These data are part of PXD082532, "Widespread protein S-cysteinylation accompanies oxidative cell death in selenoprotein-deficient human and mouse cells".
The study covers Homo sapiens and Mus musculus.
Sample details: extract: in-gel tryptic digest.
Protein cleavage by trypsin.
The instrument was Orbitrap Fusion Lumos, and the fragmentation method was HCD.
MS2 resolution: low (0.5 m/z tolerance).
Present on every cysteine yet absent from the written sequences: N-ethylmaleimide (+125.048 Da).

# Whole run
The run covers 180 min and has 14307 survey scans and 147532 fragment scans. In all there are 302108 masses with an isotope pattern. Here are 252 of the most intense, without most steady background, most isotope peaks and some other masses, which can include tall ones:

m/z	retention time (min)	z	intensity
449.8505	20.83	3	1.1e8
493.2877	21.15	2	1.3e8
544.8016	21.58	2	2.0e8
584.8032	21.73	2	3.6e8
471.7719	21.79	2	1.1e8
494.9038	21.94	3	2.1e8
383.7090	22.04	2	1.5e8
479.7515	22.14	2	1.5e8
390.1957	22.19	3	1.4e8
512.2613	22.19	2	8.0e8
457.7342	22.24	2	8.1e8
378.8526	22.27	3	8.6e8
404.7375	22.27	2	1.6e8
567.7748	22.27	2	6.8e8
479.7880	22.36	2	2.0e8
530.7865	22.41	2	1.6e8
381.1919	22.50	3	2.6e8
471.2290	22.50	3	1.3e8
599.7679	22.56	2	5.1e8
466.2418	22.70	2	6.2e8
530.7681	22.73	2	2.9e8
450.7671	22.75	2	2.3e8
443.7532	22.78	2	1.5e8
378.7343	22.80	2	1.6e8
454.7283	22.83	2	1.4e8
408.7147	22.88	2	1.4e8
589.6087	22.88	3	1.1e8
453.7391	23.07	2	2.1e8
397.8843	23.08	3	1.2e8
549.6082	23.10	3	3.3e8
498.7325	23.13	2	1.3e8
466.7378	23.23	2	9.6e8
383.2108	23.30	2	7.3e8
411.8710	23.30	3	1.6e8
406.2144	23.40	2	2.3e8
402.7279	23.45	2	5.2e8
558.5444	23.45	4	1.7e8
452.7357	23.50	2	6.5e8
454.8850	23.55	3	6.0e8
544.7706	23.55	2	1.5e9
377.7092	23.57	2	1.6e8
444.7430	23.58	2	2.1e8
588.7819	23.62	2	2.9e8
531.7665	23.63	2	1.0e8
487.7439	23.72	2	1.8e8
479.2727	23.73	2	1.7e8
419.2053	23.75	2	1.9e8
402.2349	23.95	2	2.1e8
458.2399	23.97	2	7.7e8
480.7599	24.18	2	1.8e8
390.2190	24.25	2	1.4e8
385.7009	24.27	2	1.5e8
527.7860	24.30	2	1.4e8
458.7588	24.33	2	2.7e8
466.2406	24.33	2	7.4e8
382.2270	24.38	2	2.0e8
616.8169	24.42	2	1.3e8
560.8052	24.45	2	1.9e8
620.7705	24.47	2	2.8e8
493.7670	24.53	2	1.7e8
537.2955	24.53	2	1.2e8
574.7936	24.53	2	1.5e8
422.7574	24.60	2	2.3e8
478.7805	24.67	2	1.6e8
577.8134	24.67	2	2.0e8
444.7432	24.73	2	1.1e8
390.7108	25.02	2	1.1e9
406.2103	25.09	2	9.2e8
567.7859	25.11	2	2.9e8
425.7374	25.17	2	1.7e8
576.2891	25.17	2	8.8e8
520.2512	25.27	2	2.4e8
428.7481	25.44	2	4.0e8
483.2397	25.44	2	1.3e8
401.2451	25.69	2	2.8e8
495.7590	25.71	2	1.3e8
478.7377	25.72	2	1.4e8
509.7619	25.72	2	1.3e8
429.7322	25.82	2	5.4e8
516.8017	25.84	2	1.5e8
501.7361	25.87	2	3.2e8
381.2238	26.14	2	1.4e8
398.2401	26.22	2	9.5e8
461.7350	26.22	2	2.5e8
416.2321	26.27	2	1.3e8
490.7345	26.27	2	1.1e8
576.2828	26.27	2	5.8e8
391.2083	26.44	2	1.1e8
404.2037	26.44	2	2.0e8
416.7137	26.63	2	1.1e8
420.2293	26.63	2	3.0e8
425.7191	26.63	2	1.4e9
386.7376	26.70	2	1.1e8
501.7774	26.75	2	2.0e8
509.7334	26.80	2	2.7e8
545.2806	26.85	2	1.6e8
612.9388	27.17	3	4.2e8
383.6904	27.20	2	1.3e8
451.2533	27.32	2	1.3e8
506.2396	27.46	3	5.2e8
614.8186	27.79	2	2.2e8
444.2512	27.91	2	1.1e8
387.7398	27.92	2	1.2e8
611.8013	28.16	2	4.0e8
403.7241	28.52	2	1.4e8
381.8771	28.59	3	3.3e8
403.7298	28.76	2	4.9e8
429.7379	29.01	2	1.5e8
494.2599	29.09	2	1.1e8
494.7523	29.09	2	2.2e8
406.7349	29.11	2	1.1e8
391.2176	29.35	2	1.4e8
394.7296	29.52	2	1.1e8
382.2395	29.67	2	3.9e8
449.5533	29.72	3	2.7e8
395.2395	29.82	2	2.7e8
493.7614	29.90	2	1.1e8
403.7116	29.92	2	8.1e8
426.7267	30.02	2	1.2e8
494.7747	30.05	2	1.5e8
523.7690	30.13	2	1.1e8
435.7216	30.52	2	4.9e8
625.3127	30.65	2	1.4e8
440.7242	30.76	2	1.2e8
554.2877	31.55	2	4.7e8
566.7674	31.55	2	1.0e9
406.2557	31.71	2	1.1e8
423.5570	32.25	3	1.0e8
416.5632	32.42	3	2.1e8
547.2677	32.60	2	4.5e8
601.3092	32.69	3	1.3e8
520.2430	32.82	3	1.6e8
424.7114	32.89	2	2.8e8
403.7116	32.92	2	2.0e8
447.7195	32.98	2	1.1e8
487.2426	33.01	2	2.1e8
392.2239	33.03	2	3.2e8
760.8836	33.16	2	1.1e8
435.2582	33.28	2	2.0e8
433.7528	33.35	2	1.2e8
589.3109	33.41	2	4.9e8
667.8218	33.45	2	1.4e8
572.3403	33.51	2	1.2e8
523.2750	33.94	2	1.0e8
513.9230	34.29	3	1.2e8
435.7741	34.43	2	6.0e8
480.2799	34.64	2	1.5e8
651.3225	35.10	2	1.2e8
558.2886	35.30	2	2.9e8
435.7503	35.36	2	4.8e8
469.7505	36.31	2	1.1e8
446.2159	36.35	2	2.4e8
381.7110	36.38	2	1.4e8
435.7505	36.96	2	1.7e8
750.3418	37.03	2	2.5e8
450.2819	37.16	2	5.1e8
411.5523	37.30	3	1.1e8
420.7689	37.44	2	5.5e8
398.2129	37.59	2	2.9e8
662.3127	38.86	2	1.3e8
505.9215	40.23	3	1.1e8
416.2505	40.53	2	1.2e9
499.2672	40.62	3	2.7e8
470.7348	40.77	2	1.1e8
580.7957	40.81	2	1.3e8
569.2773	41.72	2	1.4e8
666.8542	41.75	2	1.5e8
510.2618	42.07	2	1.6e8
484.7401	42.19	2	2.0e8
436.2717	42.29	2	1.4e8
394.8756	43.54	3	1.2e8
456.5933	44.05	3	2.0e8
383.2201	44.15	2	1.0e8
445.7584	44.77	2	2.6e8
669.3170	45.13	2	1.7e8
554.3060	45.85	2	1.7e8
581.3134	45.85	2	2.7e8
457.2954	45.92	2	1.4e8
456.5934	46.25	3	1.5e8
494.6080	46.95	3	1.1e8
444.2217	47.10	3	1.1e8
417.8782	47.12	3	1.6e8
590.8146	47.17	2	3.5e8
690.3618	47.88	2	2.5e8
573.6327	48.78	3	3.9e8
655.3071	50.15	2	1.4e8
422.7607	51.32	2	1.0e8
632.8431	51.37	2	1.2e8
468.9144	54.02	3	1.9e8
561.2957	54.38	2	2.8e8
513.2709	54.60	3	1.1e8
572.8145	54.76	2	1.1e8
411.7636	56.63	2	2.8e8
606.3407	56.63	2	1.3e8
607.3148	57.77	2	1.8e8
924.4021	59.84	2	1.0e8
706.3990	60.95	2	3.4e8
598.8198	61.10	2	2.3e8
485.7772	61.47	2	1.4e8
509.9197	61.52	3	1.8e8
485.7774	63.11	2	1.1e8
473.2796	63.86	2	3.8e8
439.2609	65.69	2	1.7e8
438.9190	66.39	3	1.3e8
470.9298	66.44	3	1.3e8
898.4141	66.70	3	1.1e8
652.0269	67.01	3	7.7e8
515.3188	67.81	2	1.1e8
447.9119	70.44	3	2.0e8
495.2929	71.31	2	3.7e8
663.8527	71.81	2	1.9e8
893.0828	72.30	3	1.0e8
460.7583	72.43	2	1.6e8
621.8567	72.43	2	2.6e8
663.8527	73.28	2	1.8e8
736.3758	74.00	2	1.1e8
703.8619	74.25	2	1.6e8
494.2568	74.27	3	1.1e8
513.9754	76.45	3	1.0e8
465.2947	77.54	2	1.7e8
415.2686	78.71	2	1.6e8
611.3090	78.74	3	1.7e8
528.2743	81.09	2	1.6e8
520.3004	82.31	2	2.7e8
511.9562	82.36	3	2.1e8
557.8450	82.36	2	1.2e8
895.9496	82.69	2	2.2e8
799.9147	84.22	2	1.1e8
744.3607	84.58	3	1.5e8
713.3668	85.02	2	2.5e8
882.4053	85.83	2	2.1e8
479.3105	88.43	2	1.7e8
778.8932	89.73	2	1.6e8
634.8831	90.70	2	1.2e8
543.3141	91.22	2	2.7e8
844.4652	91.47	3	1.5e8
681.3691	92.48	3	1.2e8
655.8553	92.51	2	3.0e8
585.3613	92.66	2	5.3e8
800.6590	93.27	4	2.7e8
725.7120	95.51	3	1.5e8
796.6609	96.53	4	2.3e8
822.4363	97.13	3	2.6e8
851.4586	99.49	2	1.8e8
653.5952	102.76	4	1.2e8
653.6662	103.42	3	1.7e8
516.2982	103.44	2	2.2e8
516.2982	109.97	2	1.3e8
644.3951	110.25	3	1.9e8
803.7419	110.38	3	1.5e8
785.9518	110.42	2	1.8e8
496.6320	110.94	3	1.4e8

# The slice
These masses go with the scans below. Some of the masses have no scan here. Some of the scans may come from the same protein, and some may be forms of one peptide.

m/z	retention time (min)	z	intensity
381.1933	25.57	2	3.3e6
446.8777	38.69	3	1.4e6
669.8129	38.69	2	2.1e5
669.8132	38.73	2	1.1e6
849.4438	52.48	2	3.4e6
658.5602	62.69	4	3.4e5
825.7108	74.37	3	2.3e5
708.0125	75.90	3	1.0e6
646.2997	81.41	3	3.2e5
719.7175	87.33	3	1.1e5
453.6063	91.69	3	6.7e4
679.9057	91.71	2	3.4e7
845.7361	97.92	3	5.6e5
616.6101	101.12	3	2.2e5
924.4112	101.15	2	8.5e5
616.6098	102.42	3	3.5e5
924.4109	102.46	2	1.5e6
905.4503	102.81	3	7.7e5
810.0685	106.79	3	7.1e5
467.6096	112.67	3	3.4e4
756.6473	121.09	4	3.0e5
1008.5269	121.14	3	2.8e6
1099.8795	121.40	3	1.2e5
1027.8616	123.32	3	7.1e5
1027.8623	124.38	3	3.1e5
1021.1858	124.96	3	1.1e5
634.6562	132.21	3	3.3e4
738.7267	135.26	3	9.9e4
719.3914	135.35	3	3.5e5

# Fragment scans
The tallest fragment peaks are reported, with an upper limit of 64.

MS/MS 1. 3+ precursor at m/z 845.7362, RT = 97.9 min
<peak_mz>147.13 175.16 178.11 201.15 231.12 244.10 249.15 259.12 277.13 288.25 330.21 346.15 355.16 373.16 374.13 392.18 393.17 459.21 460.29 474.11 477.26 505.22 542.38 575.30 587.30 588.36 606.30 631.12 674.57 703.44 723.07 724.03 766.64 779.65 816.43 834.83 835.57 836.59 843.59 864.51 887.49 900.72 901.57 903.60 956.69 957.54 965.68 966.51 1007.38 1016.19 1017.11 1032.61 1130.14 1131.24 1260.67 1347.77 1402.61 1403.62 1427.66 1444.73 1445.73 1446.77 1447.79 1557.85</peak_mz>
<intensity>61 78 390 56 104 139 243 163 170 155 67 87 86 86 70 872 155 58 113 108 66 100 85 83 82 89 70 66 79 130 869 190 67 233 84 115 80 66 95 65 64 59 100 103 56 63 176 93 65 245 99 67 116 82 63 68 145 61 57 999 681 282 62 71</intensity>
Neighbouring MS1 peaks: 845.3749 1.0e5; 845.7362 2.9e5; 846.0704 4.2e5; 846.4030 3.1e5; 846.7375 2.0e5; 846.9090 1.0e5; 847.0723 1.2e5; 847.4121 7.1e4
Assigned peaks: 175.16 [y1], 460.29 [y4], 231.12 [y4(2+)], 575.30 [y5], 288.25 [y5(2+)], 703.44 [y6], 816.43 [y7], 903.60 [y8], 1032.61 [y9], 1260.67 [y10], 631.12 [y10(2+)], 1347.77 [y11], 674.57 [y11(2+)], 1444.73 [y12], 723.07 [y12(2+)], 1557.85 [y13], 779.65 [y13(2+)], 843.59 [y14(2+)], 965.68 [y16(2+)], 1016.19 [y17(2+)], 1130.14 [y19(2+)], 277.13 [b2], 392.18 [b3], 505.22 [b4], 606.30 [b5], 1427.66 [y12-NH3], 956.69 [y16-H2O(2+)], 259.12 [b2-H2O], 588.36 [b5-H2O], 178.11 [a1], 249.15 [a2], 477.26 [a4], 393.17 [b3 M+1], 1445.73 [y12 M+1]
Proposed peptide: [Acetyl]-YADLTEDQLPSCESLKDTIAR (more likely than not, 80%)
Protein: Phosphoglycerate mutase 1 (PGAM1, P18669, Homo sapiens), if the peptide is right

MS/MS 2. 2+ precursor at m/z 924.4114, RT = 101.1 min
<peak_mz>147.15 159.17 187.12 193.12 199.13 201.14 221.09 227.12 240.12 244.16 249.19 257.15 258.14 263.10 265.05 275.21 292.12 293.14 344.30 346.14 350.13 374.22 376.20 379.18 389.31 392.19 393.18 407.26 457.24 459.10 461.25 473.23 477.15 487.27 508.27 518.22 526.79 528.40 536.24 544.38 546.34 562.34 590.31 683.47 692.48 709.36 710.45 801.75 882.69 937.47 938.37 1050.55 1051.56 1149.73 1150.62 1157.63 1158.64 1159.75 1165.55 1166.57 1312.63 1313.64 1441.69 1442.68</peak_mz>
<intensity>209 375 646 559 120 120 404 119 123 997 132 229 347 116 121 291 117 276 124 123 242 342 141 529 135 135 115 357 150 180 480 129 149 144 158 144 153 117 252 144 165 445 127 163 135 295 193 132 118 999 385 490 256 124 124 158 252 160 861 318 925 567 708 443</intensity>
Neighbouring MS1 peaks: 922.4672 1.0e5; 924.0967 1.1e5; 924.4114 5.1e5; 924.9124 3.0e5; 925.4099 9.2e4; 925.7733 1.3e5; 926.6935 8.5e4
Assigned peaks: 147.15 [y1], 275.21 [y2], 374.22 [y3], 461.25 [y4], 562.34 [y5], 709.36 [y6], 937.47 [y7], 1050.55 [y8], 1165.55 [y9], 1312.63 [y10], 1441.69 [y11], 187.12 [b2], 244.16 [b3], 407.26 [b4], 536.24 [b5], 257.15 [y2-H2O], 258.14 [y2-NH3], 544.38 [y5-H2O], 692.48 [y6-NH3], 227.12 [b3-NH3], 389.31 [b4-H2O], 518.22 [b5-H2O], 159.17 [a2], 379.18 [a4], 508.27 [a5], 938.37 [y7 M+1], 1051.56 [y8 M+1], 1166.57 [y9 M+1], 1313.64 [y10 M+1], 1442.68 [y11 M+1]
Proposed peptide: DAGYEFDICFTSVQK (almost certain, 99%)
Protein: Phosphoglycerate mutase 1 (PGAM1, P18669, Homo sapiens)

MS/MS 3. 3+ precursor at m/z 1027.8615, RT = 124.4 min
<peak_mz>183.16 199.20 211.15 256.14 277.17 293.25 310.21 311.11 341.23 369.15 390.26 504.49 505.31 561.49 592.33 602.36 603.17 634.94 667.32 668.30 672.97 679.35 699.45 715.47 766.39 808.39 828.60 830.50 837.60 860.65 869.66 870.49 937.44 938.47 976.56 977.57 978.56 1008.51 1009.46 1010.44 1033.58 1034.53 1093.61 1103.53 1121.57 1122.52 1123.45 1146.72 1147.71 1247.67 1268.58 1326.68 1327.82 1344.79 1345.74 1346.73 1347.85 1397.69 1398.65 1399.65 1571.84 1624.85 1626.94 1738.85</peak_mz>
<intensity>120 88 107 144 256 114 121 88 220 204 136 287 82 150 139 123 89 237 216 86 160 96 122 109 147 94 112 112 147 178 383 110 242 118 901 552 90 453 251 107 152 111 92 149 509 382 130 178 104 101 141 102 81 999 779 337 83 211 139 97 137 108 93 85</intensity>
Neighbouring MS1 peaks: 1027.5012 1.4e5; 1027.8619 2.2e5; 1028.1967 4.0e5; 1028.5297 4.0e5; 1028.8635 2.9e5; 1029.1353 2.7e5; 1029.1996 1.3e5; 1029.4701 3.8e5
Assigned peaks: 667.32 [y5], 766.39 [y6], 976.56 [y8], 1146.72 [y10], 1247.67 [y11], 1344.79 [y12], 672.97 [y12(2+)], 1571.84 [y14], 293.25 [b2], 592.33 [b5], 679.35 [b6], 808.39 [b7], 937.44 [b8], 1008.51 [b9], 1121.57 [b10], 561.49 [b10(2+)], 1268.58 [b11], 634.94 [b11(2+)], 1397.69 [b12], 699.45 [b12(2+)], 1624.85 [b14], 869.66 [b15(2+)], 1326.68 [y12-H2O], 1103.53 [b10-H2O], 860.65 [b15-H2O(2+)], 668.30 [y5 M+1], 938.47 [b8 M+1], 977.57 [y8 M+1], 1009.46 [b9 M+1], 1122.52 [b10 M+1], 1147.71 [y10 M+1], 1327.82 [y12-H2O M+1], 1345.74 [y12 M+1], 1398.65 [b12 M+1]
Proposed peptide: [Acetyl]-HLEGLSEEAIM[Oxidation]ELNLPTGIPIVYELDK (about even, 50%)
Protein: Phosphoglycerate mutase 1 (PGAM1, P18669, Homo sapiens), if the peptide is right

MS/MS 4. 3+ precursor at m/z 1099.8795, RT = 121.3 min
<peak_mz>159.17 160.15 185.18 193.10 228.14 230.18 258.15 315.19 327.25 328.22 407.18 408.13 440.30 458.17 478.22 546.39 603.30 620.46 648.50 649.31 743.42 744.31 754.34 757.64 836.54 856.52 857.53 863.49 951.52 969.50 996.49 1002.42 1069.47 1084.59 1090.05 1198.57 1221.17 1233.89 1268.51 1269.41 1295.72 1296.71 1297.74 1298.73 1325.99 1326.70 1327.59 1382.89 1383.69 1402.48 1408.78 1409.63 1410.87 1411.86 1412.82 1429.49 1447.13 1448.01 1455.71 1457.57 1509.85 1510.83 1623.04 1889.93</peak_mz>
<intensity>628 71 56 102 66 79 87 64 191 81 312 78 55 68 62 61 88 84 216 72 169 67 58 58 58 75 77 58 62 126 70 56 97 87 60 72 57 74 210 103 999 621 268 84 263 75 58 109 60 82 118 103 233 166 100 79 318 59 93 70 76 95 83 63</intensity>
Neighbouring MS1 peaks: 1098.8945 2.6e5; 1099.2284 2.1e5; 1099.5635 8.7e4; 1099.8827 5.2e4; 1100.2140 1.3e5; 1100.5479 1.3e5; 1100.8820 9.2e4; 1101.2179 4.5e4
Assigned peaks: 743.42 [y6], 856.52 [y7], 969.50 [y8], 1084.59 [y9], 1198.57 [y10], 1295.72 [y11], 1408.78 [y12], 1509.85 [y13], 1623.04 [y14], 1090.05 [y19(2+)], 1268.51 [y23(2+)], 1325.99 [y24(2+)], 1410.87 [y26(2+)], 407.18 [b3], 478.22 [b4], 1889.93 [b18], 327.25 [y3-H2O], 440.30 [y4-H2O], 951.52 [y8-H2O], 193.10 [a2], 648.50 [y11(2+) or b6], 159.17 [imm. W], 408.13 [b3 M+1], 744.31 [y6 M+1], 1296.71 [y11 M+1]
Proposed peptide: GYWAGLDASAQTTSHELTIPNDLIGCIIGR (almost certain, 99%)
Protein: Poly(rC)-binding protein 2 (Pcbp2, Q61990, Mus musculus)

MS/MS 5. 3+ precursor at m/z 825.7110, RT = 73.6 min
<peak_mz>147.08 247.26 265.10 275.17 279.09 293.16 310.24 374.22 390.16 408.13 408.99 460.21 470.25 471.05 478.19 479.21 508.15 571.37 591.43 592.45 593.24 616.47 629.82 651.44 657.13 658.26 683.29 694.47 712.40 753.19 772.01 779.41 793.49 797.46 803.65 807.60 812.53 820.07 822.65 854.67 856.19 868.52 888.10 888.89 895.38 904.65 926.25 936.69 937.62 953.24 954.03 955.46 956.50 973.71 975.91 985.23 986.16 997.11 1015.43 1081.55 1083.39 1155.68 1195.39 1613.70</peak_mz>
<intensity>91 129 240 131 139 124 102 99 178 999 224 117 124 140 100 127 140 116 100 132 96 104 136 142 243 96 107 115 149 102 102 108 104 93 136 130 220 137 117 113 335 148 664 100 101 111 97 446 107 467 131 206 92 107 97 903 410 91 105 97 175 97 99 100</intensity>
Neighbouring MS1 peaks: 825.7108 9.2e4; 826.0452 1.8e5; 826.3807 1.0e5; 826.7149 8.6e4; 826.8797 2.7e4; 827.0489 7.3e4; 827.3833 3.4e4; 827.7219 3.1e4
Assigned peaks: 147.08 [y1], 955.46 [y8], 888.10 [y15(2+)], 592.45 [y15(3+)], 936.69 [y16(2+)], 985.23 [y17(2+)], 657.13 [y17(3+)], 293.16 [b2], 408.13 [b3], 895.38 [b8], 390.16 [b3-H2O], 265.10 [a2], 683.29 [b6-H2O or b12-H2O(2+)], 820.07 [parent-H2O(3+)], 408.99 [b3 M+1], 956.50 [y8 M+1]
Proposed peptide: [Acetyl]-SYDVPPPPM[Oxidation]EPDHPFYSNISK (about even, 40%)
Protein: Phosphoglycerate mutase 1 (PGAM1, P18669, Homo sapiens) (or a close relative), if the peptide is right

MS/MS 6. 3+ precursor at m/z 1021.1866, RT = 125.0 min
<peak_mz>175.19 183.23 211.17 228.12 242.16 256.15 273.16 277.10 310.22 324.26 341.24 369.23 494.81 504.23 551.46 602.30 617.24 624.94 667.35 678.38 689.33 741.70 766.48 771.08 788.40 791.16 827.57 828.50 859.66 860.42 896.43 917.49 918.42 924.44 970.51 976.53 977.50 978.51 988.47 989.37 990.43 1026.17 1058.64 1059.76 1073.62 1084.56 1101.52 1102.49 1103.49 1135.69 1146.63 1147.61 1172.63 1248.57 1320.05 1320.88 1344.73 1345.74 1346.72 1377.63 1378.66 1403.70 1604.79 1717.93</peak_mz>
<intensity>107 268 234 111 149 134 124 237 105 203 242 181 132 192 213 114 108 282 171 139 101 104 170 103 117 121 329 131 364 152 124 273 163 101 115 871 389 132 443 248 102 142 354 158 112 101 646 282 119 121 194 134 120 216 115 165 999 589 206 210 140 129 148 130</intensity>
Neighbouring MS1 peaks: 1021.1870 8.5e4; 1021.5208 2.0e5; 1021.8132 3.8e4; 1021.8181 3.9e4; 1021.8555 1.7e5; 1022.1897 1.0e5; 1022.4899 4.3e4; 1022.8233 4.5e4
Assigned peaks: 504.23 [y4], 667.35 [y5], 766.48 [y6], 976.53 [y8], 1146.63 [y10], 1344.73 [y12], 788.40 [b7], 917.49 [b8], 988.47 [b9], 494.81 [b9(2+)], 1101.52 [b10], 551.46 [b10(2+)], 1248.57 [b11], 624.94 [b11(2+)], 1377.63 [b12], 689.33 [b12(2+)], 1604.79 [b14], 1717.93 [b15], 859.66 [b15(2+)], 970.51 [b9-H2O], 918.42 [b8 M+1], 977.50 [y8 M+1], 989.37 [b9 M+1], 1102.49 [b10 M+1], 1147.61 [y10 M+1], 1345.74 [y12 M+1], 1378.66 [b12 M+1]
Proposed peptide: HLEGLSEEAIM[Oxidation]ELNLPTGIPIVYELDK with a sodium ion in place of a proton (+21.982 Da) (unlocalised) (highly likely, 90%)
Protein: Phosphoglycerate mutase 1 (PGAM1, P18669, Homo sapiens)

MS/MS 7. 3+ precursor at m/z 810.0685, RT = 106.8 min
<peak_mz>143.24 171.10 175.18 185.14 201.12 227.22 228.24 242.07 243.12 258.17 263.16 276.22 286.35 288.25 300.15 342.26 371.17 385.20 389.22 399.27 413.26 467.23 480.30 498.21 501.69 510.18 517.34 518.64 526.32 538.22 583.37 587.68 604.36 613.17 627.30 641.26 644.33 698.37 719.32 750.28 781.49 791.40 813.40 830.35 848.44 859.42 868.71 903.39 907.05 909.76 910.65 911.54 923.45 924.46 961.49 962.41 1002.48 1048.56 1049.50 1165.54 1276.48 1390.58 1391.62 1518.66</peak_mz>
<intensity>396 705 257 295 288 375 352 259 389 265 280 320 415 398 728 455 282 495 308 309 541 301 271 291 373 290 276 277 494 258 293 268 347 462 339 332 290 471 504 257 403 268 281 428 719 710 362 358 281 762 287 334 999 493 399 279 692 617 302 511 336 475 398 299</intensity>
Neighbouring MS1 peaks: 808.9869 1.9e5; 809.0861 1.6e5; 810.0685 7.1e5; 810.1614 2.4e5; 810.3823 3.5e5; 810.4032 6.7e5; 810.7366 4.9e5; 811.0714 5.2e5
Assigned peaks: 276.22 [y2], 389.22 [y3], 517.34 [y4], 604.36 [y5], 719.32 [y6], 848.44 [y7], 961.49 [y8], 1048.56 [y9], 1276.48 [y10], 1390.58 [y11], 1518.66 [y12], 923.45 [y15(2+)], 171.10 [b2], 300.15 [b3], 413.26 [b4], 526.32 [b5], 583.37 [b6], 698.37 [b7], 791.40 [b14(2+)], 258.17 [y2-H2O], 371.17 [y3-H2O], 143.24 [a2], 962.41 [y8 M+1], 1049.50 [y9 M+1], 1391.62 [y11 M+1]
Proposed peptide: AVELLGDIVQNCSLEDSQIEK (almost certain, 99%)
Protein: Cytochrome b-c1 complex subunit 1, mitochondrial (UQCRC1, P31930, Homo sapiens)

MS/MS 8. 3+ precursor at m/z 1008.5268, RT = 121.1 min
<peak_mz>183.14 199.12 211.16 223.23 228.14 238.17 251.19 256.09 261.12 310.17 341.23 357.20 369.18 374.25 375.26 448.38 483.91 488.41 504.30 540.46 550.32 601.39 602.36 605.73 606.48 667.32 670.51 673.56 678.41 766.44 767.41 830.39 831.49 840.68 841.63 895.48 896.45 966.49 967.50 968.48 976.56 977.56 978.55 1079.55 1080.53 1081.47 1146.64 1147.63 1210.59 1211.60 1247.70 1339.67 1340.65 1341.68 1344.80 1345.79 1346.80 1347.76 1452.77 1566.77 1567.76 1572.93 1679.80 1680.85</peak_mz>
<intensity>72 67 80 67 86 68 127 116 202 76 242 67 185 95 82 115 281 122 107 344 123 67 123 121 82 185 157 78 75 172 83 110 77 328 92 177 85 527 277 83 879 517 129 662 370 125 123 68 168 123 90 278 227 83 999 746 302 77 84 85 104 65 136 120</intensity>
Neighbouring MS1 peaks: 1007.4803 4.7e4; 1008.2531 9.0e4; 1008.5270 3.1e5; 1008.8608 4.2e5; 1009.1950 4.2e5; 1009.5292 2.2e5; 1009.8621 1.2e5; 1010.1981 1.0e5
Compared with scan 6, the neutral mass is about 37.98 Da lighter. Recurring here: that scan's y4, y5, y8, y10 and y12. Shifted by that mass, divided by the ion's charge: that scan's b11 to 1210.59, b12 to 1339.67, b12(2+) to 670.51, b14 to 1566.77, b15 to 1679.80.
Assigned peaks: 375.26 [y3], 504.30 [y4], 667.32 [y5], 976.56 [y8], 1146.64 [y10], 1247.70 [y11], 1344.80 [y12], 251.19 [b2], 550.32 [b5], 895.48 [b8], 448.38 [b8(2+)], 966.49 [b9], 483.91 [b9(2+)], 1079.55 [b10], 540.46 [b10(2+)], 1210.59 [b11], 1339.67 [b12], 670.51 [b12(2+)], 1452.77 [b13], 1566.77 [b14], 1679.80 [b15], 840.68 [b15(2+)], 357.20 [y3-H2O], 310.17 [b6-H2O(2+)], 223.23 [a2], 766.44 [y6 or b7], 896.45 [b8 M+1], 967.50 [b9 M+1], 977.56 [y8 M+1], 1080.53 [b10 M+1], 1147.63 [y10 M+1], 1211.60 [b11 M+1], 1340.65 [b12 M+1], 1345.79 [y12 M+1], 1680.85 [b15 M+1]
Proposed peptide: HLEGLSEEAIMELNLPTGIPIVYELDK (almost certain, 99%)
Protein: Phosphoglycerate mutase 1 (PGAM1, P18669, Homo sapiens)

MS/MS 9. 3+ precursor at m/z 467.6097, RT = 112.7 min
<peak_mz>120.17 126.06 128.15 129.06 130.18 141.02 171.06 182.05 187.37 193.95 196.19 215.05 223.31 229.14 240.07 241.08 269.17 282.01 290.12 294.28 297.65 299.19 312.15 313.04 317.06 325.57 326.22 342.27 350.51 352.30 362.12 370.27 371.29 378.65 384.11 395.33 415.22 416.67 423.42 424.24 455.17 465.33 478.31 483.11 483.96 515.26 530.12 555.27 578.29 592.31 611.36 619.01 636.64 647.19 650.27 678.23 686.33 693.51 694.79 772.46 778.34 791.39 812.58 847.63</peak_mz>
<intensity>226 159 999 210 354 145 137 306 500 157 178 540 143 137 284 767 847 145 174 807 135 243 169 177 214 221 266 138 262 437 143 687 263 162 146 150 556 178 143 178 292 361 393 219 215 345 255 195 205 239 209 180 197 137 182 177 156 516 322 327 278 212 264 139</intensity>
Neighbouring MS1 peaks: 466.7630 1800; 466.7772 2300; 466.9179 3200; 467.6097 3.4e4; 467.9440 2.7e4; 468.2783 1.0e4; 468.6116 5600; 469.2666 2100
Assigned peaks: 294.28 [y2], 478.31 [y4], 592.31 [y5], 693.51 [y6], 847.63 [y8], 424.24 [y8(2+)], 269.17 [b2], 370.27 [b3], 611.36 [b6], 352.30 [b3-H2O], 465.33 [b4-H2O], 619.01 [b12-H2O(2+)], 128.15 [a1], 241.08 [a2], 342.27 [a3], 120.17 [imm. F]
Proposed peptide: [Acetyl]-IITLAGPTNAIFK (highly likely, 90%)
Protein: Poly(rC)-binding protein 2 (Pcbp2, Q61990, Mus musculus)

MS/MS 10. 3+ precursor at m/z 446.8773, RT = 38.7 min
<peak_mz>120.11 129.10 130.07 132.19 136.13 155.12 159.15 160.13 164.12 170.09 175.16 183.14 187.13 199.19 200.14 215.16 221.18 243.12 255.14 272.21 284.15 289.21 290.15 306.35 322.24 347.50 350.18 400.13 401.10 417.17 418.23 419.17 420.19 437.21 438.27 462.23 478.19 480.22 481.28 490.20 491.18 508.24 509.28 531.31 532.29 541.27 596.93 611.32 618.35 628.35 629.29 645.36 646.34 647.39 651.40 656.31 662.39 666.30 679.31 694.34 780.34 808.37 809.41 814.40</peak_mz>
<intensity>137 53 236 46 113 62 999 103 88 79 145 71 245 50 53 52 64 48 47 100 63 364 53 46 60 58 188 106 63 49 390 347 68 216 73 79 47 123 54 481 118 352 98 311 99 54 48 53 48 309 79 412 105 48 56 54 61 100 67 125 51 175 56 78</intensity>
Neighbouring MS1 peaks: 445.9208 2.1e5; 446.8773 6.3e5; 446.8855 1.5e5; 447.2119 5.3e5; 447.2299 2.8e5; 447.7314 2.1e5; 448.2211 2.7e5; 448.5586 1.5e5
Assigned peaks: 175.16 [y1], 289.21 [y2], 418.23 [y3], 531.31 [y4], 645.36 [y5], 164.12 [b1], 221.18 [b2], 350.18 [b3], 437.21 [b4], 508.24 [b5], 694.34 [b6], 808.37 [b7], 272.21 [y2-NH3], 400.13 [y3-H2O], 814.40 [y6-NH3], 490.20 [b5-H2O], 136.13 [a1], 322.24 [a3], 159.15 [imm. W], 438.27 [b4 M+1], 491.18 [b5-H2O M+1], 509.28 [b5 M+1], 532.29 [y4 M+1], 646.34 [y5 M+1], 809.41 [b7 M+1]
Proposed peptide: [Delta:H(2)C(2)]-HGESAWNLENR (highly likely, 90%)
Protein: Phosphoglycerate mutase 1 (PGAM1, P18669, Homo sapiens)

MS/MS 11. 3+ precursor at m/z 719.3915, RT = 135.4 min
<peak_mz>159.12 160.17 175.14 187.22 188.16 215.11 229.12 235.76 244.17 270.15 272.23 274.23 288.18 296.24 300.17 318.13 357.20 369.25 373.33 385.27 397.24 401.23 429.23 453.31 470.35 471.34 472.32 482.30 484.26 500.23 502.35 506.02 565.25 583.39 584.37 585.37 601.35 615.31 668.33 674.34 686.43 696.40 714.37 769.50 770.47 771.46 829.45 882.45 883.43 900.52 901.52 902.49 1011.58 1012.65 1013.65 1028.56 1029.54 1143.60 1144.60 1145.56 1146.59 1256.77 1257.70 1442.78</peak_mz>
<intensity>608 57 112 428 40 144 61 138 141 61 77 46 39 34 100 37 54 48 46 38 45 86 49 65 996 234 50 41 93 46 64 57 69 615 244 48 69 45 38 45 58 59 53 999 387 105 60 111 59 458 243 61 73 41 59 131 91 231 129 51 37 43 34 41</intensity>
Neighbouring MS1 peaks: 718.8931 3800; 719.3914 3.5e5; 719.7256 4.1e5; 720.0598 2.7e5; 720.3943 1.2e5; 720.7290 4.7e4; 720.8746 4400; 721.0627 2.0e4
Assigned peaks: 175.14 [y1], 274.23 [y2], 470.35 [y4], 235.76 [y4(2+)], 583.39 [y5], 769.50 [y6], 385.27 [y6(2+)], 1028.56 [y8], 1143.60 [y9], 1442.78 [y12], 215.11 [b2], 401.23 [b3], 502.35 [b4], 601.35 [b5], 714.37 [b6], 829.45 [b7], 1013.65 [b9], 453.31 [y4-NH3], 1011.58 [y8-NH3], 484.26 [b4-H2O], 696.40 [b6-H2O], 686.43 [a6], 187.22 [a2 or y3(2+)], 882.45 [b8-H2O or y7-H2O], 900.52 [y7 or b8], 159.12 [imm. W], 471.34 [y4 M+1], 584.37 [y5 M+1], 770.47 [y6 M+1], 1012.65 [y8-NH3 M+1], 1029.54 [y8 M+1], 1144.60 [y9 M+1]
Proposed peptide: TLWTVLDAIDQMWLPVVR (almost certain, 99%)
Protein: Phosphoglycerate mutase 1 (PGAM1, P18669, Homo sapiens) (or a close relative)

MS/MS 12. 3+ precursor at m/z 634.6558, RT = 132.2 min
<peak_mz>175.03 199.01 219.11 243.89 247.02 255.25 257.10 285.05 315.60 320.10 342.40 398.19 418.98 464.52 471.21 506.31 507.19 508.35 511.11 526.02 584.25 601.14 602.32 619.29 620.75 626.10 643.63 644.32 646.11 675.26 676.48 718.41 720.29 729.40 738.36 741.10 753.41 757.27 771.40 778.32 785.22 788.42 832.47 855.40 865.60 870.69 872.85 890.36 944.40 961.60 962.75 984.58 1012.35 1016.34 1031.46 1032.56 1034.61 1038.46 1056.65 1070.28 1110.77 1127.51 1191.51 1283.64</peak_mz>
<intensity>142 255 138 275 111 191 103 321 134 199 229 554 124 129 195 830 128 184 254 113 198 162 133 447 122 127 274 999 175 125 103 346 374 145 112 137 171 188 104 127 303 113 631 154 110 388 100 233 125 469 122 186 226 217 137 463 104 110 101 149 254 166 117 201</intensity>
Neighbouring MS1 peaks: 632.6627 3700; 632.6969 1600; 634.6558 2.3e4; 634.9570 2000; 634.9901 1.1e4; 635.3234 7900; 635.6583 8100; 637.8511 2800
Assigned peaks: 175.03 [y1], 506.31 [y4], 619.29 [y5], 718.41 [y6], 832.47 [y7], 961.60 [y8], 1032.56 [y9], 285.05 [b2], 398.19 [b3], 644.32 [b5], 757.27 [b6], 870.69 [b7], 471.21 [b8(2+)], 1283.64 [b11], 855.40 [b15-H2O(2+)], 257.10 [a2], 729.40 [a6], 507.19 [y4 M+1], 962.75 [y8 M+1]
Proposed peptide: [Acetyl]-LELMDIIAENVLSEDR (highly likely, 90%)
Protein: Vacuolar protein sorting-associated protein 33A (VPS33A, Q96AX1, Homo sapiens)

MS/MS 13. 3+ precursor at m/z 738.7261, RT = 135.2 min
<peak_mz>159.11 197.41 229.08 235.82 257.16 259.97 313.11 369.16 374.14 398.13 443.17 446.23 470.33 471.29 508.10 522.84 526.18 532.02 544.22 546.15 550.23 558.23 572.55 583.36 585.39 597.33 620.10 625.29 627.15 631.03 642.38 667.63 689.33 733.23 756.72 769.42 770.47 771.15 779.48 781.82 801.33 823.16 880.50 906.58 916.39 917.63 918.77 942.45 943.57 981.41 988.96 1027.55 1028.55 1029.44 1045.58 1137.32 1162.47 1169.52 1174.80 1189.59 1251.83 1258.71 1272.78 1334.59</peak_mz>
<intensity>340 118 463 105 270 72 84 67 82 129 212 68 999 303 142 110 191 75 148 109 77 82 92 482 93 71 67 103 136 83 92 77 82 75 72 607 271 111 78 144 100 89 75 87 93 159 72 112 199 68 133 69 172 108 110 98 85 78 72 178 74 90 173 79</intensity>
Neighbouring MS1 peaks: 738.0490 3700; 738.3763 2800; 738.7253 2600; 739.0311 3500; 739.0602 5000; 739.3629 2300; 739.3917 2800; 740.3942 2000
Relative to scan 11, the neutral mass is about 58.00 Da heavier. The peaks in common include that scan's y4, y4(2+), y5 and y6.
Assigned peaks: 470.33 [y4], 235.82 [y4(2+)], 583.36 [y5], 769.42 [y6], 916.39 [y7], 522.84 [y8(2+)], 1272.78 [y10], 257.16 [b2], 443.17 [b3], 544.22 [b4], 942.45 [b8], 526.18 [b4-H2O], 625.29 [b5-H2O], 229.08 [a2], 159.11 [imm. W], 471.29 [y4 M+1], 770.47 [y6 M+1]
Proposed peptide: [Acetyl]-TLWTVLDAIDQM[Oxidation]WLPVVR (highly likely, 85%)
Protein: Phosphoglycerate mutase 1 (PGAM1, P18669, Homo sapiens) (or a close relative)

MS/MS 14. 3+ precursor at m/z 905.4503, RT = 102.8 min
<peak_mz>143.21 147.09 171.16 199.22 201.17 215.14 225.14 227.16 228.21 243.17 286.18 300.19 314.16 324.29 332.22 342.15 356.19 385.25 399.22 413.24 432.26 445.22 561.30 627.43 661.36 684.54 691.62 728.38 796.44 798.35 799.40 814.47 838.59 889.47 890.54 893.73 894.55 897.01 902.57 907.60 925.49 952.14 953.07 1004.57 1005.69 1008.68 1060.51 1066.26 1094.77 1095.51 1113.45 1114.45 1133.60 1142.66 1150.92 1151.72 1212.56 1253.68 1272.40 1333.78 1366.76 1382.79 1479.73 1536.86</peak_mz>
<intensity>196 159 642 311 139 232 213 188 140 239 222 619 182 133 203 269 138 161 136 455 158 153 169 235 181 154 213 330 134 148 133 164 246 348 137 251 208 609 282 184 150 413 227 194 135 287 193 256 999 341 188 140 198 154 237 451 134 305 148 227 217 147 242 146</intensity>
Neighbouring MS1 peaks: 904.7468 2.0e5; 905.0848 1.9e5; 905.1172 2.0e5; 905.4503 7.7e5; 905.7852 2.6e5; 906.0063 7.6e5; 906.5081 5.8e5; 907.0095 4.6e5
Assigned peaks: 432.26 [y3], 561.30 [y4], 889.47 [y7], 1004.57 [y8], 1133.60 [y9], 1333.78 [y11], 838.59 [y13(2+)], 902.57 [y14(2+)], 952.14 [y15(2+)], 1008.68 [y16(2+)], 1066.26 [y17(2+)], 1094.77 [y18(2+)], 1272.40 [y21(2+)], 171.16 [b2], 300.19 [b3], 413.24 [b4], 286.18 [y2-H2O], 143.21 [a2], 385.25 [a4], 445.22 [y7(2+) or y11(3+)], 890.54 [y7 M+1], 1005.69 [y8 M+1]
Proposed peptide: AVELLGDIVQNCSLEDSQIEKER picked at isotope +1 (almost certain, 99%)
Protein: Cytochrome b-c1 complex subunit 1, mitochondrial (UQCRC1, P31930, Homo sapiens)

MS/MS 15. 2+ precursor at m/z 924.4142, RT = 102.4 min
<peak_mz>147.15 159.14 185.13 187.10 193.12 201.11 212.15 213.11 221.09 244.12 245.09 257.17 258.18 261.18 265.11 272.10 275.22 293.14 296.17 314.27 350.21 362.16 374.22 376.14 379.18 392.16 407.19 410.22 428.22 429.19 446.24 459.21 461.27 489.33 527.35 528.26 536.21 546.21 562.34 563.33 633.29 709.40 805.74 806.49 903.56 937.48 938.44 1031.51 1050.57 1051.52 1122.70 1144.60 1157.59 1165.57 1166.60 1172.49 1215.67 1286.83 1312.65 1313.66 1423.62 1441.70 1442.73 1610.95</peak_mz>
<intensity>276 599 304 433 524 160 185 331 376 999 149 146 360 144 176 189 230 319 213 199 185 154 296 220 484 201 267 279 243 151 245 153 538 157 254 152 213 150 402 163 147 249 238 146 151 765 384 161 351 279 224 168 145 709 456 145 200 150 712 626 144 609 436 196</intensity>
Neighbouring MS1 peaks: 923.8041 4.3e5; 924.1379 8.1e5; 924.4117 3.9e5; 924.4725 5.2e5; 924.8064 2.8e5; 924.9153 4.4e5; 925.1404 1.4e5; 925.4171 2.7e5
The same precursor as scan 2. The peaks in common include that scan's y4, y5, y6, y7, y8, y9, y10 and y11.
Assigned peaks: 147.15 [y1], 275.22 [y2], 374.22 [y3], 461.27 [y4], 562.34 [y5], 709.40 [y6], 937.48 [y7], 1050.57 [y8], 1165.57 [y9], 1312.65 [y10], 1441.70 [y11], 187.10 [b2], 244.12 [b3], 407.19 [b4], 536.21 [b5], 257.17 [y2-H2O], 258.18 [y2-NH3], 1423.62 [y11-H2O], 159.14 [a2], 379.18 [a4], 563.33 [y5 M+1], 938.44 [y7 M+1], 1051.52 [y8 M+1], 1166.60 [y9 M+1], 1313.66 [y10 M+1], 1442.73 [y11 M+1]
Proposed peptide: DAGYEFDICFTSVQK (almost certain, 99%)
Protein: Phosphoglycerate mutase 1 (PGAM1, P18669, Homo sapiens)

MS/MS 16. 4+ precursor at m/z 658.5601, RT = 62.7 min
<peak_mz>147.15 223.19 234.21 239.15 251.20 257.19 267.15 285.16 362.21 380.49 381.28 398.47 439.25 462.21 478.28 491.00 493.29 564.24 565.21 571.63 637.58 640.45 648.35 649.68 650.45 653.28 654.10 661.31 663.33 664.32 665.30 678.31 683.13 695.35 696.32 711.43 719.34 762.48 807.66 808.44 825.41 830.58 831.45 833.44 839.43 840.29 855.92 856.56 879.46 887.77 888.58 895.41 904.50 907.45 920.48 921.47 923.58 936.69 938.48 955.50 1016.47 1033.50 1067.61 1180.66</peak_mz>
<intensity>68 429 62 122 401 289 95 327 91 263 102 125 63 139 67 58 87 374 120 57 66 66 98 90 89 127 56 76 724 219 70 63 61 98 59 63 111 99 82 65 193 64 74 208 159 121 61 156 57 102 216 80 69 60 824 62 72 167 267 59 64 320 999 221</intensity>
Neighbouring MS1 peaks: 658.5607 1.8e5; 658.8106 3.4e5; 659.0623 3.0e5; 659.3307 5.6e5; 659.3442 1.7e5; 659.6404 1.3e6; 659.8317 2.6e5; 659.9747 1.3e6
Assigned peaks: 147.15 [y1], 234.21 [y2], 711.43 [y6], 955.50 [y8], 653.28 [y11(2+)], 936.69 [y16(2+)], 564.24 [b4], 663.33 [b5], 695.35 [b17(3+)], 938.48 [y8-NH3], 1180.66 [b10-H2O], 887.77 [b15(2+) or y15(2+)], 1033.50 [b9-H2O or b17-H2O(2+)], 565.21 [b4 M+1]
Proposed peptide: [Acetyl]-RSYDVPPPPM[Oxidation]EPDHPFYSNISK (highly likely, 85%)
Protein: Phosphoglycerate mutase 1 (PGAM1, P18669, Homo sapiens) (or a close relative)

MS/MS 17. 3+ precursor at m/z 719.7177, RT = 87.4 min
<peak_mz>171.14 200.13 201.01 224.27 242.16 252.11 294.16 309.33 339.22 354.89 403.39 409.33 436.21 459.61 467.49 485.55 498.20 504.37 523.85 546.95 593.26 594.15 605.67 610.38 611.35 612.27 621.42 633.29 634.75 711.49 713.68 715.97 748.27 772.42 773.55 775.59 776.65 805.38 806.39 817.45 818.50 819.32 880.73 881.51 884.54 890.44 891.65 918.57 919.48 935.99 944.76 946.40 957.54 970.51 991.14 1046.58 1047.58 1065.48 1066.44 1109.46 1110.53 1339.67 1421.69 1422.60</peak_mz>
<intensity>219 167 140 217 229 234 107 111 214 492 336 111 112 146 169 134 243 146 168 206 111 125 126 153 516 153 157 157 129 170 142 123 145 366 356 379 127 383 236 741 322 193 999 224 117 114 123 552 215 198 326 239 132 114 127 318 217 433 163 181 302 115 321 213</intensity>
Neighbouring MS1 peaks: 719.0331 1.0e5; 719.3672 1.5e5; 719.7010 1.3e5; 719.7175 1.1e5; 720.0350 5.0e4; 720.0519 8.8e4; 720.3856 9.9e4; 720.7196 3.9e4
Assigned peaks: 504.37 [y4], 633.29 [y5], 748.27 [y6], 805.38 [y7], 403.39 [y7(2+)], 918.57 [y8], 1065.48 [y9], 1421.69 [y12], 711.49 [y12(2+)], 775.59 [y13(2+)], 880.73 [y15(2+)], 944.76 [y16(2+)], 546.95 [b9(2+)], 252.11 [b2-H2O], 611.35 [b10-H2O(2+)], 242.16 [a2], 806.39 [y7 M+1], 919.48 [y8 M+1], 1066.44 [y9 M+1], 1422.60 [y12 M+1]
Proposed peptide: [Acetyl]-NLKPIKPMQFLGDEETVR (less likely, 30%); alternatively NLK[Acetyl]PIKPMQFLGDEETVR (less likely, 5%)
Protein: Phosphoglycerate mutase 1 (PGAM1, P18669, Homo sapiens), if the peptide is right

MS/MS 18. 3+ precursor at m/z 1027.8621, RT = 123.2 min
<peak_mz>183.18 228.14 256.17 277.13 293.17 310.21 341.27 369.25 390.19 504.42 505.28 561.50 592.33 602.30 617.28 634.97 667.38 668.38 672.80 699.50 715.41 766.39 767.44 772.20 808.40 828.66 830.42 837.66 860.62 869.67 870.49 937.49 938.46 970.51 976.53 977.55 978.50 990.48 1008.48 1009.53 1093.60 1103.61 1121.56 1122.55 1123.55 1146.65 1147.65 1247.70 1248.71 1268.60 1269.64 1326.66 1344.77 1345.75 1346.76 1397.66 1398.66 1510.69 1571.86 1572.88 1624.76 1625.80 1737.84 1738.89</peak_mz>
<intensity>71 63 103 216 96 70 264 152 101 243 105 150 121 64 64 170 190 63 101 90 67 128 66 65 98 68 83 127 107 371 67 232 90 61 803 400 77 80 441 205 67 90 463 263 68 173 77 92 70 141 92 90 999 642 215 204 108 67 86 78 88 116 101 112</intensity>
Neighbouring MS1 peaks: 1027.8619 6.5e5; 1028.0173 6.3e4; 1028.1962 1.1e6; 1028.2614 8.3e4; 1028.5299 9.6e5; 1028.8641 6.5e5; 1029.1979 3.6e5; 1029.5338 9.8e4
Against scan 6, this peptide measures about 20.03 Da heavier. The peaks in common include scan 6's y4, y5, y6, y8, y10 and y12. Shifted by that mass, divided by the ion's charge: that scan's b7 to 808.40, b8 to 937.49, b9 to 1008.48, b10 to 1121.56, b10(2+) to 561.50.
Assigned peaks: 504.42 [y4], 667.38 [y5], 766.39 [y6], 976.53 [y8], 1146.65 [y10], 1247.70 [y11], 1344.77 [y12], 672.80 [y12(2+)], 1571.86 [y14], 293.17 [b2], 592.33 [b5], 808.40 [b7], 937.49 [b8], 1008.48 [b9], 1121.56 [b10], 561.50 [b10(2+)], 1268.60 [b11], 634.97 [b11(2+)], 1397.66 [b12], 699.50 [b12(2+)], 1510.69 [b13], 1624.76 [b14], 1737.84 [b15], 869.67 [b15(2+)], 1326.66 [y12-H2O], 990.48 [b9-H2O], 1103.61 [b10-H2O], 860.62 [b15-H2O(2+)], 505.28 [y4 M+1], 668.38 [y5 M+1], 767.44 [y6 M+1], 938.46 [b8 M+1], 977.55 [y8 M+1], 1009.53 [b9 M+1], 1122.55 [b10 M+1], 1147.65 [y10 M+1], 1248.71 [y11 M+1], 1269.64 [b11 M+1], 1345.75 [y12 M+1], 1398.66 [b12 M+1], 1572.88 [y14 M+1], 1738.89 [b15 M+1]
Proposed peptide: [Acetyl]-HLEGLSEEAIM[Oxidation]ELNLPTGIPIVYELDK (about even, 50%)
Protein: Phosphoglycerate mutase 1 (PGAM1, P18669, Homo sapiens), if the peptide is right

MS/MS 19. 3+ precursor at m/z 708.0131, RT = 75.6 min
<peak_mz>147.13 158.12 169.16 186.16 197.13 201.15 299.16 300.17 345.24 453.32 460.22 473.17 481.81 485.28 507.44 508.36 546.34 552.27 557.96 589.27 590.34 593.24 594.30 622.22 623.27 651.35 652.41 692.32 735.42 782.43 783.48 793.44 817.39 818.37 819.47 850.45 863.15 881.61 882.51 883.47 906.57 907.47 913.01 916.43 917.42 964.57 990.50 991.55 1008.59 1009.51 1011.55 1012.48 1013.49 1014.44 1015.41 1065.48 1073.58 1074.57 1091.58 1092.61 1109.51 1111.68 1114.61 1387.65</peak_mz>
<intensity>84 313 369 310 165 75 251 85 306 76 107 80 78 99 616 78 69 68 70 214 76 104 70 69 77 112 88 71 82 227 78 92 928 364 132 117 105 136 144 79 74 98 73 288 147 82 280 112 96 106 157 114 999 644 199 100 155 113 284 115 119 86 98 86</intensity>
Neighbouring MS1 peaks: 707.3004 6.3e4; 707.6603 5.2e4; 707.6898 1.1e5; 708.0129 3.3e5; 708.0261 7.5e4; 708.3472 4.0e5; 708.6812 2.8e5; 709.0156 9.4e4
Assigned peaks: 345.24 [y3], 460.22 [y4], 589.27 [y5], 817.39 [y6], 916.43 [y7], 1013.49 [y8], 507.44 [y8(2+)], 1114.61 [y9], 557.96 [y9(2+)], 1387.65 [y12], 863.15 [y15(2+)], 186.16 [b2], 299.16 [b3], 485.28 [b5], 622.22 [b6], 735.42 [b7], 850.45 [b8], 907.47 [b9], 1008.59 [b10], 1109.51 [b11], 169.16 [b2-NH3], 990.50 [b10-H2O], 1091.58 [b11-H2O], 546.34 [b11-H2O(2+)], 158.12 [a2], 590.34 [y5 M+1], 818.37 [y6 M+1], 917.42 [y7 M+1], 991.55 [b10-H2O M+1], 1014.44 [y8 M+1], 1092.61 [b11-H2O M+1]
Proposed peptide: NALVSHLDGTTPVCEDIGR (almost certain, 99%)
Protein: Cytochrome b-c1 complex subunit 1, mitochondrial (UQCRC1, P31930, Homo sapiens)

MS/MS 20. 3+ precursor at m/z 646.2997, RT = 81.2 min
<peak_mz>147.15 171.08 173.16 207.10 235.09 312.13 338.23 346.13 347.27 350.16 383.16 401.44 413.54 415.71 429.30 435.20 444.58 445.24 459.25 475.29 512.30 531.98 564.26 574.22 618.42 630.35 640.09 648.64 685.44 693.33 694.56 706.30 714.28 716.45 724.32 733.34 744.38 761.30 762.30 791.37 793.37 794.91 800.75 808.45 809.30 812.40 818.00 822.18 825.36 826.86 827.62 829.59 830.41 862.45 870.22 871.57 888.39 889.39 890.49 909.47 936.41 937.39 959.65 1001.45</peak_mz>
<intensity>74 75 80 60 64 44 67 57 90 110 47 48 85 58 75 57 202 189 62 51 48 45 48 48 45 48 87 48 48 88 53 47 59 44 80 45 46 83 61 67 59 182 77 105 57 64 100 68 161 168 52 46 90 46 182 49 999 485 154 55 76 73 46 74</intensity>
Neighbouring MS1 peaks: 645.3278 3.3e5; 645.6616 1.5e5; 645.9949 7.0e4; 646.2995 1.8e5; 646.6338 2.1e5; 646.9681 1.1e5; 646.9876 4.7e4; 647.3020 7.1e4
Assigned peaks: 147.15 [y1], 347.27 [y3], 791.37 [y6], 888.39 [y7], 1001.45 [y8], 235.09 [b2], 350.16 [b3], 564.26 [b5], 693.33 [b6], 808.45 [b7], 936.41 [b8], 459.25 [y4-NH3], 445.24 [b4-H2O], 830.41 [b14-H2O(2+)], 207.10 [a2], 809.30 [b7 M+1], 889.39 [y7 M+1]
Proposed peptide: YADLTEDQLPSCESLK (almost certain, 99%)
Protein: Phosphoglycerate mutase 1 (PGAM1, P18669, Homo sapiens)

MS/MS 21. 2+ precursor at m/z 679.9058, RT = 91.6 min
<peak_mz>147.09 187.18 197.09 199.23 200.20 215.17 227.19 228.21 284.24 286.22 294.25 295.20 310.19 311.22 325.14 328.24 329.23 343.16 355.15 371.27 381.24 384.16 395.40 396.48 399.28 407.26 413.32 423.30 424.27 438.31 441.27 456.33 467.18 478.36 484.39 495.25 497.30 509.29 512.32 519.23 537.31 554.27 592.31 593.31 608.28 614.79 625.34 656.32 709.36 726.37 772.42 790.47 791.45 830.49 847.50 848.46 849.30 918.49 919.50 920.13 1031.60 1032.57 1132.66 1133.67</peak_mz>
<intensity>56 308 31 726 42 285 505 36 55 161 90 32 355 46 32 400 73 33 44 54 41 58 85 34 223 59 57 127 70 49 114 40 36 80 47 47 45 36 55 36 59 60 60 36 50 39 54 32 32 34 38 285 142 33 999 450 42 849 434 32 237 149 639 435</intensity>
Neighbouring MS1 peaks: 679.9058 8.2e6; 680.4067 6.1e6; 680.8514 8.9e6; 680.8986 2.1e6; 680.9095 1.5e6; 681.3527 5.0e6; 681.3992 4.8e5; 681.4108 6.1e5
Compared with scan 9, the neutral mass is about 42.01 Da lighter. The peaks in common include that scan's y2, y4, y5 and y8. Shifted by that mass: that scan's b2 to 227.19, b3 to 328.24.
Assigned peaks: 147.09 [y1], 294.25 [y2], 407.26 [y3], 478.36 [y4], 592.31 [y5], 790.47 [y7], 847.50 [y8], 918.49 [y9], 1031.60 [y10], 1132.66 [y11], 227.19 [b2], 328.24 [b3], 441.27 [b4], 512.32 [b5], 772.42 [y7-H2O], 830.49 [y8-NH3], 310.19 [b3-H2O], 423.30 [b4-H2O], 199.23 [a2], 413.32 [a4], 484.39 [a5], 791.45 [y7 M+1], 848.46 [y8 M+1], 919.50 [y9 M+1], 1032.57 [y10 M+1], 1133.67 [y11 M+1]
Proposed peptide: IITLAGPTNAIFK (almost certain, 99%)
Protein: Poly(rC)-binding protein 2 (Pcbp2, Q61990, Mus musculus)

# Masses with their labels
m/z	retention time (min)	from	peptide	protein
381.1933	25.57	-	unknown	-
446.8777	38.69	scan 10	[Delta:H(2)C(2)]-HGESAWNLENR	PGAM1
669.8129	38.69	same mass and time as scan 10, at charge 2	[Delta:H(2)C(2)]-HGESAWNLENR	PGAM1
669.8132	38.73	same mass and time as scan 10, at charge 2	[Delta:H(2)C(2)]-HGESAWNLENR	PGAM1
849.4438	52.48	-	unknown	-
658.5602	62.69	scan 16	[Acetyl]-RSYDVPPPPM[Oxidation]EPDHPFYSNISK	PGAM1 (or a close relative)
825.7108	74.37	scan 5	[Acetyl]-SYDVPPPPM[Oxidation]EPDHPFYSNISK (only a guess)	PGAM1 (or a close relative), if the peptide is right
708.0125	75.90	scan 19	NALVSHLDGTTPVCEDIGR	UQCRC1
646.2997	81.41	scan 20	YADLTEDQLPSCESLK	PGAM1
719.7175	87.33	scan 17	[Acetyl]-NLKPIKPMQFLGDEETVR (only a guess)	PGAM1, if the peptide is right
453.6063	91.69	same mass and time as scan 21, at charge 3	IITLAGPTNAIFK	Pcbp2
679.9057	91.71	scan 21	IITLAGPTNAIFK	Pcbp2
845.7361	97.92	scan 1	[Acetyl]-YADLTEDQLPSCESLKDTIAR (uncertain)	PGAM1, if the peptide is right
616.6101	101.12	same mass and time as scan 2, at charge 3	DAGYEFDICFTSVQK	PGAM1
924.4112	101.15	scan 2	DAGYEFDICFTSVQK	PGAM1
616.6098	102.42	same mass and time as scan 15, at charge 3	DAGYEFDICFTSVQK	PGAM1
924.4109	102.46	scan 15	DAGYEFDICFTSVQK	PGAM1
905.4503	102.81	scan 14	AVELLGDIVQNCSLEDSQIEKER picked at isotope +1	UQCRC1
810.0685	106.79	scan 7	AVELLGDIVQNCSLEDSQIEK	UQCRC1
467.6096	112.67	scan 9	[Acetyl]-IITLAGPTNAIFK	Pcbp2
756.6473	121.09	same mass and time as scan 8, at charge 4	HLEGLSEEAIMELNLPTGIPIVYELDK	PGAM1
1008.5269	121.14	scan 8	HLEGLSEEAIMELNLPTGIPIVYELDK	PGAM1
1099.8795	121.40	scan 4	GYWAGLDASAQTTSHELTIPNDLIGCIIGR	Pcbp2
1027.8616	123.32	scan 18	[Acetyl]-HLEGLSEEAIM[Oxidation]ELNLPTGIPIVYELDK (uncertain)	PGAM1, if the peptide is right
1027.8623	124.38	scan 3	[Acetyl]-HLEGLSEEAIM[Oxidation]ELNLPTGIPIVYELDK (uncertain)	PGAM1, if the peptide is right
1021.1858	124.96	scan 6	HLEGLSEEAIM[Oxidation]ELNLPTGIPIVYELDK plus a sodium ion in place of a proton (+21.982 Da), site not determined	PGAM1
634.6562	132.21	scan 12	[Acetyl]-LELMDIIAENVLSEDR	VPS33A
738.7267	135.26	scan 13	[Acetyl]-TLWTVLDAIDQM[Oxidation]WLPVVR	PGAM1 (or a close relative)
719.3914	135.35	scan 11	TLWTVLDAIDQMWLPVVR	PGAM1 (or a close relative)

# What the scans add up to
- Scans 2, 6, 8, 10, 11, 13, 15, 16 and 20: 6 peptides of Phosphoglycerate mutase 1 (PGAM1, P18669, Homo sapiens). These scans cover residues 11-21, 47-61, 66-83, 117-138, 142-157 and 196-222 of its 254 residues. 2 of the peptides could also come from a close relative. Scans 1, 3, 5, 17 and 18 may belong here too.
- Scans 4, 9 and 21: 2 peptides of Poly(rC)-binding protein 2 (Pcbp2, Q61990, Mus musculus). These scans cover residues 58-70 and 273-302 of its 362 residues.
- Scans 7, 14 and 19: 3 peptides of Cytochrome b-c1 complex subunit 1, mitochondrial (UQCRC1, P31930, Homo sapiens). These scans cover residues 143-165 and 397-415 of its 480 residues.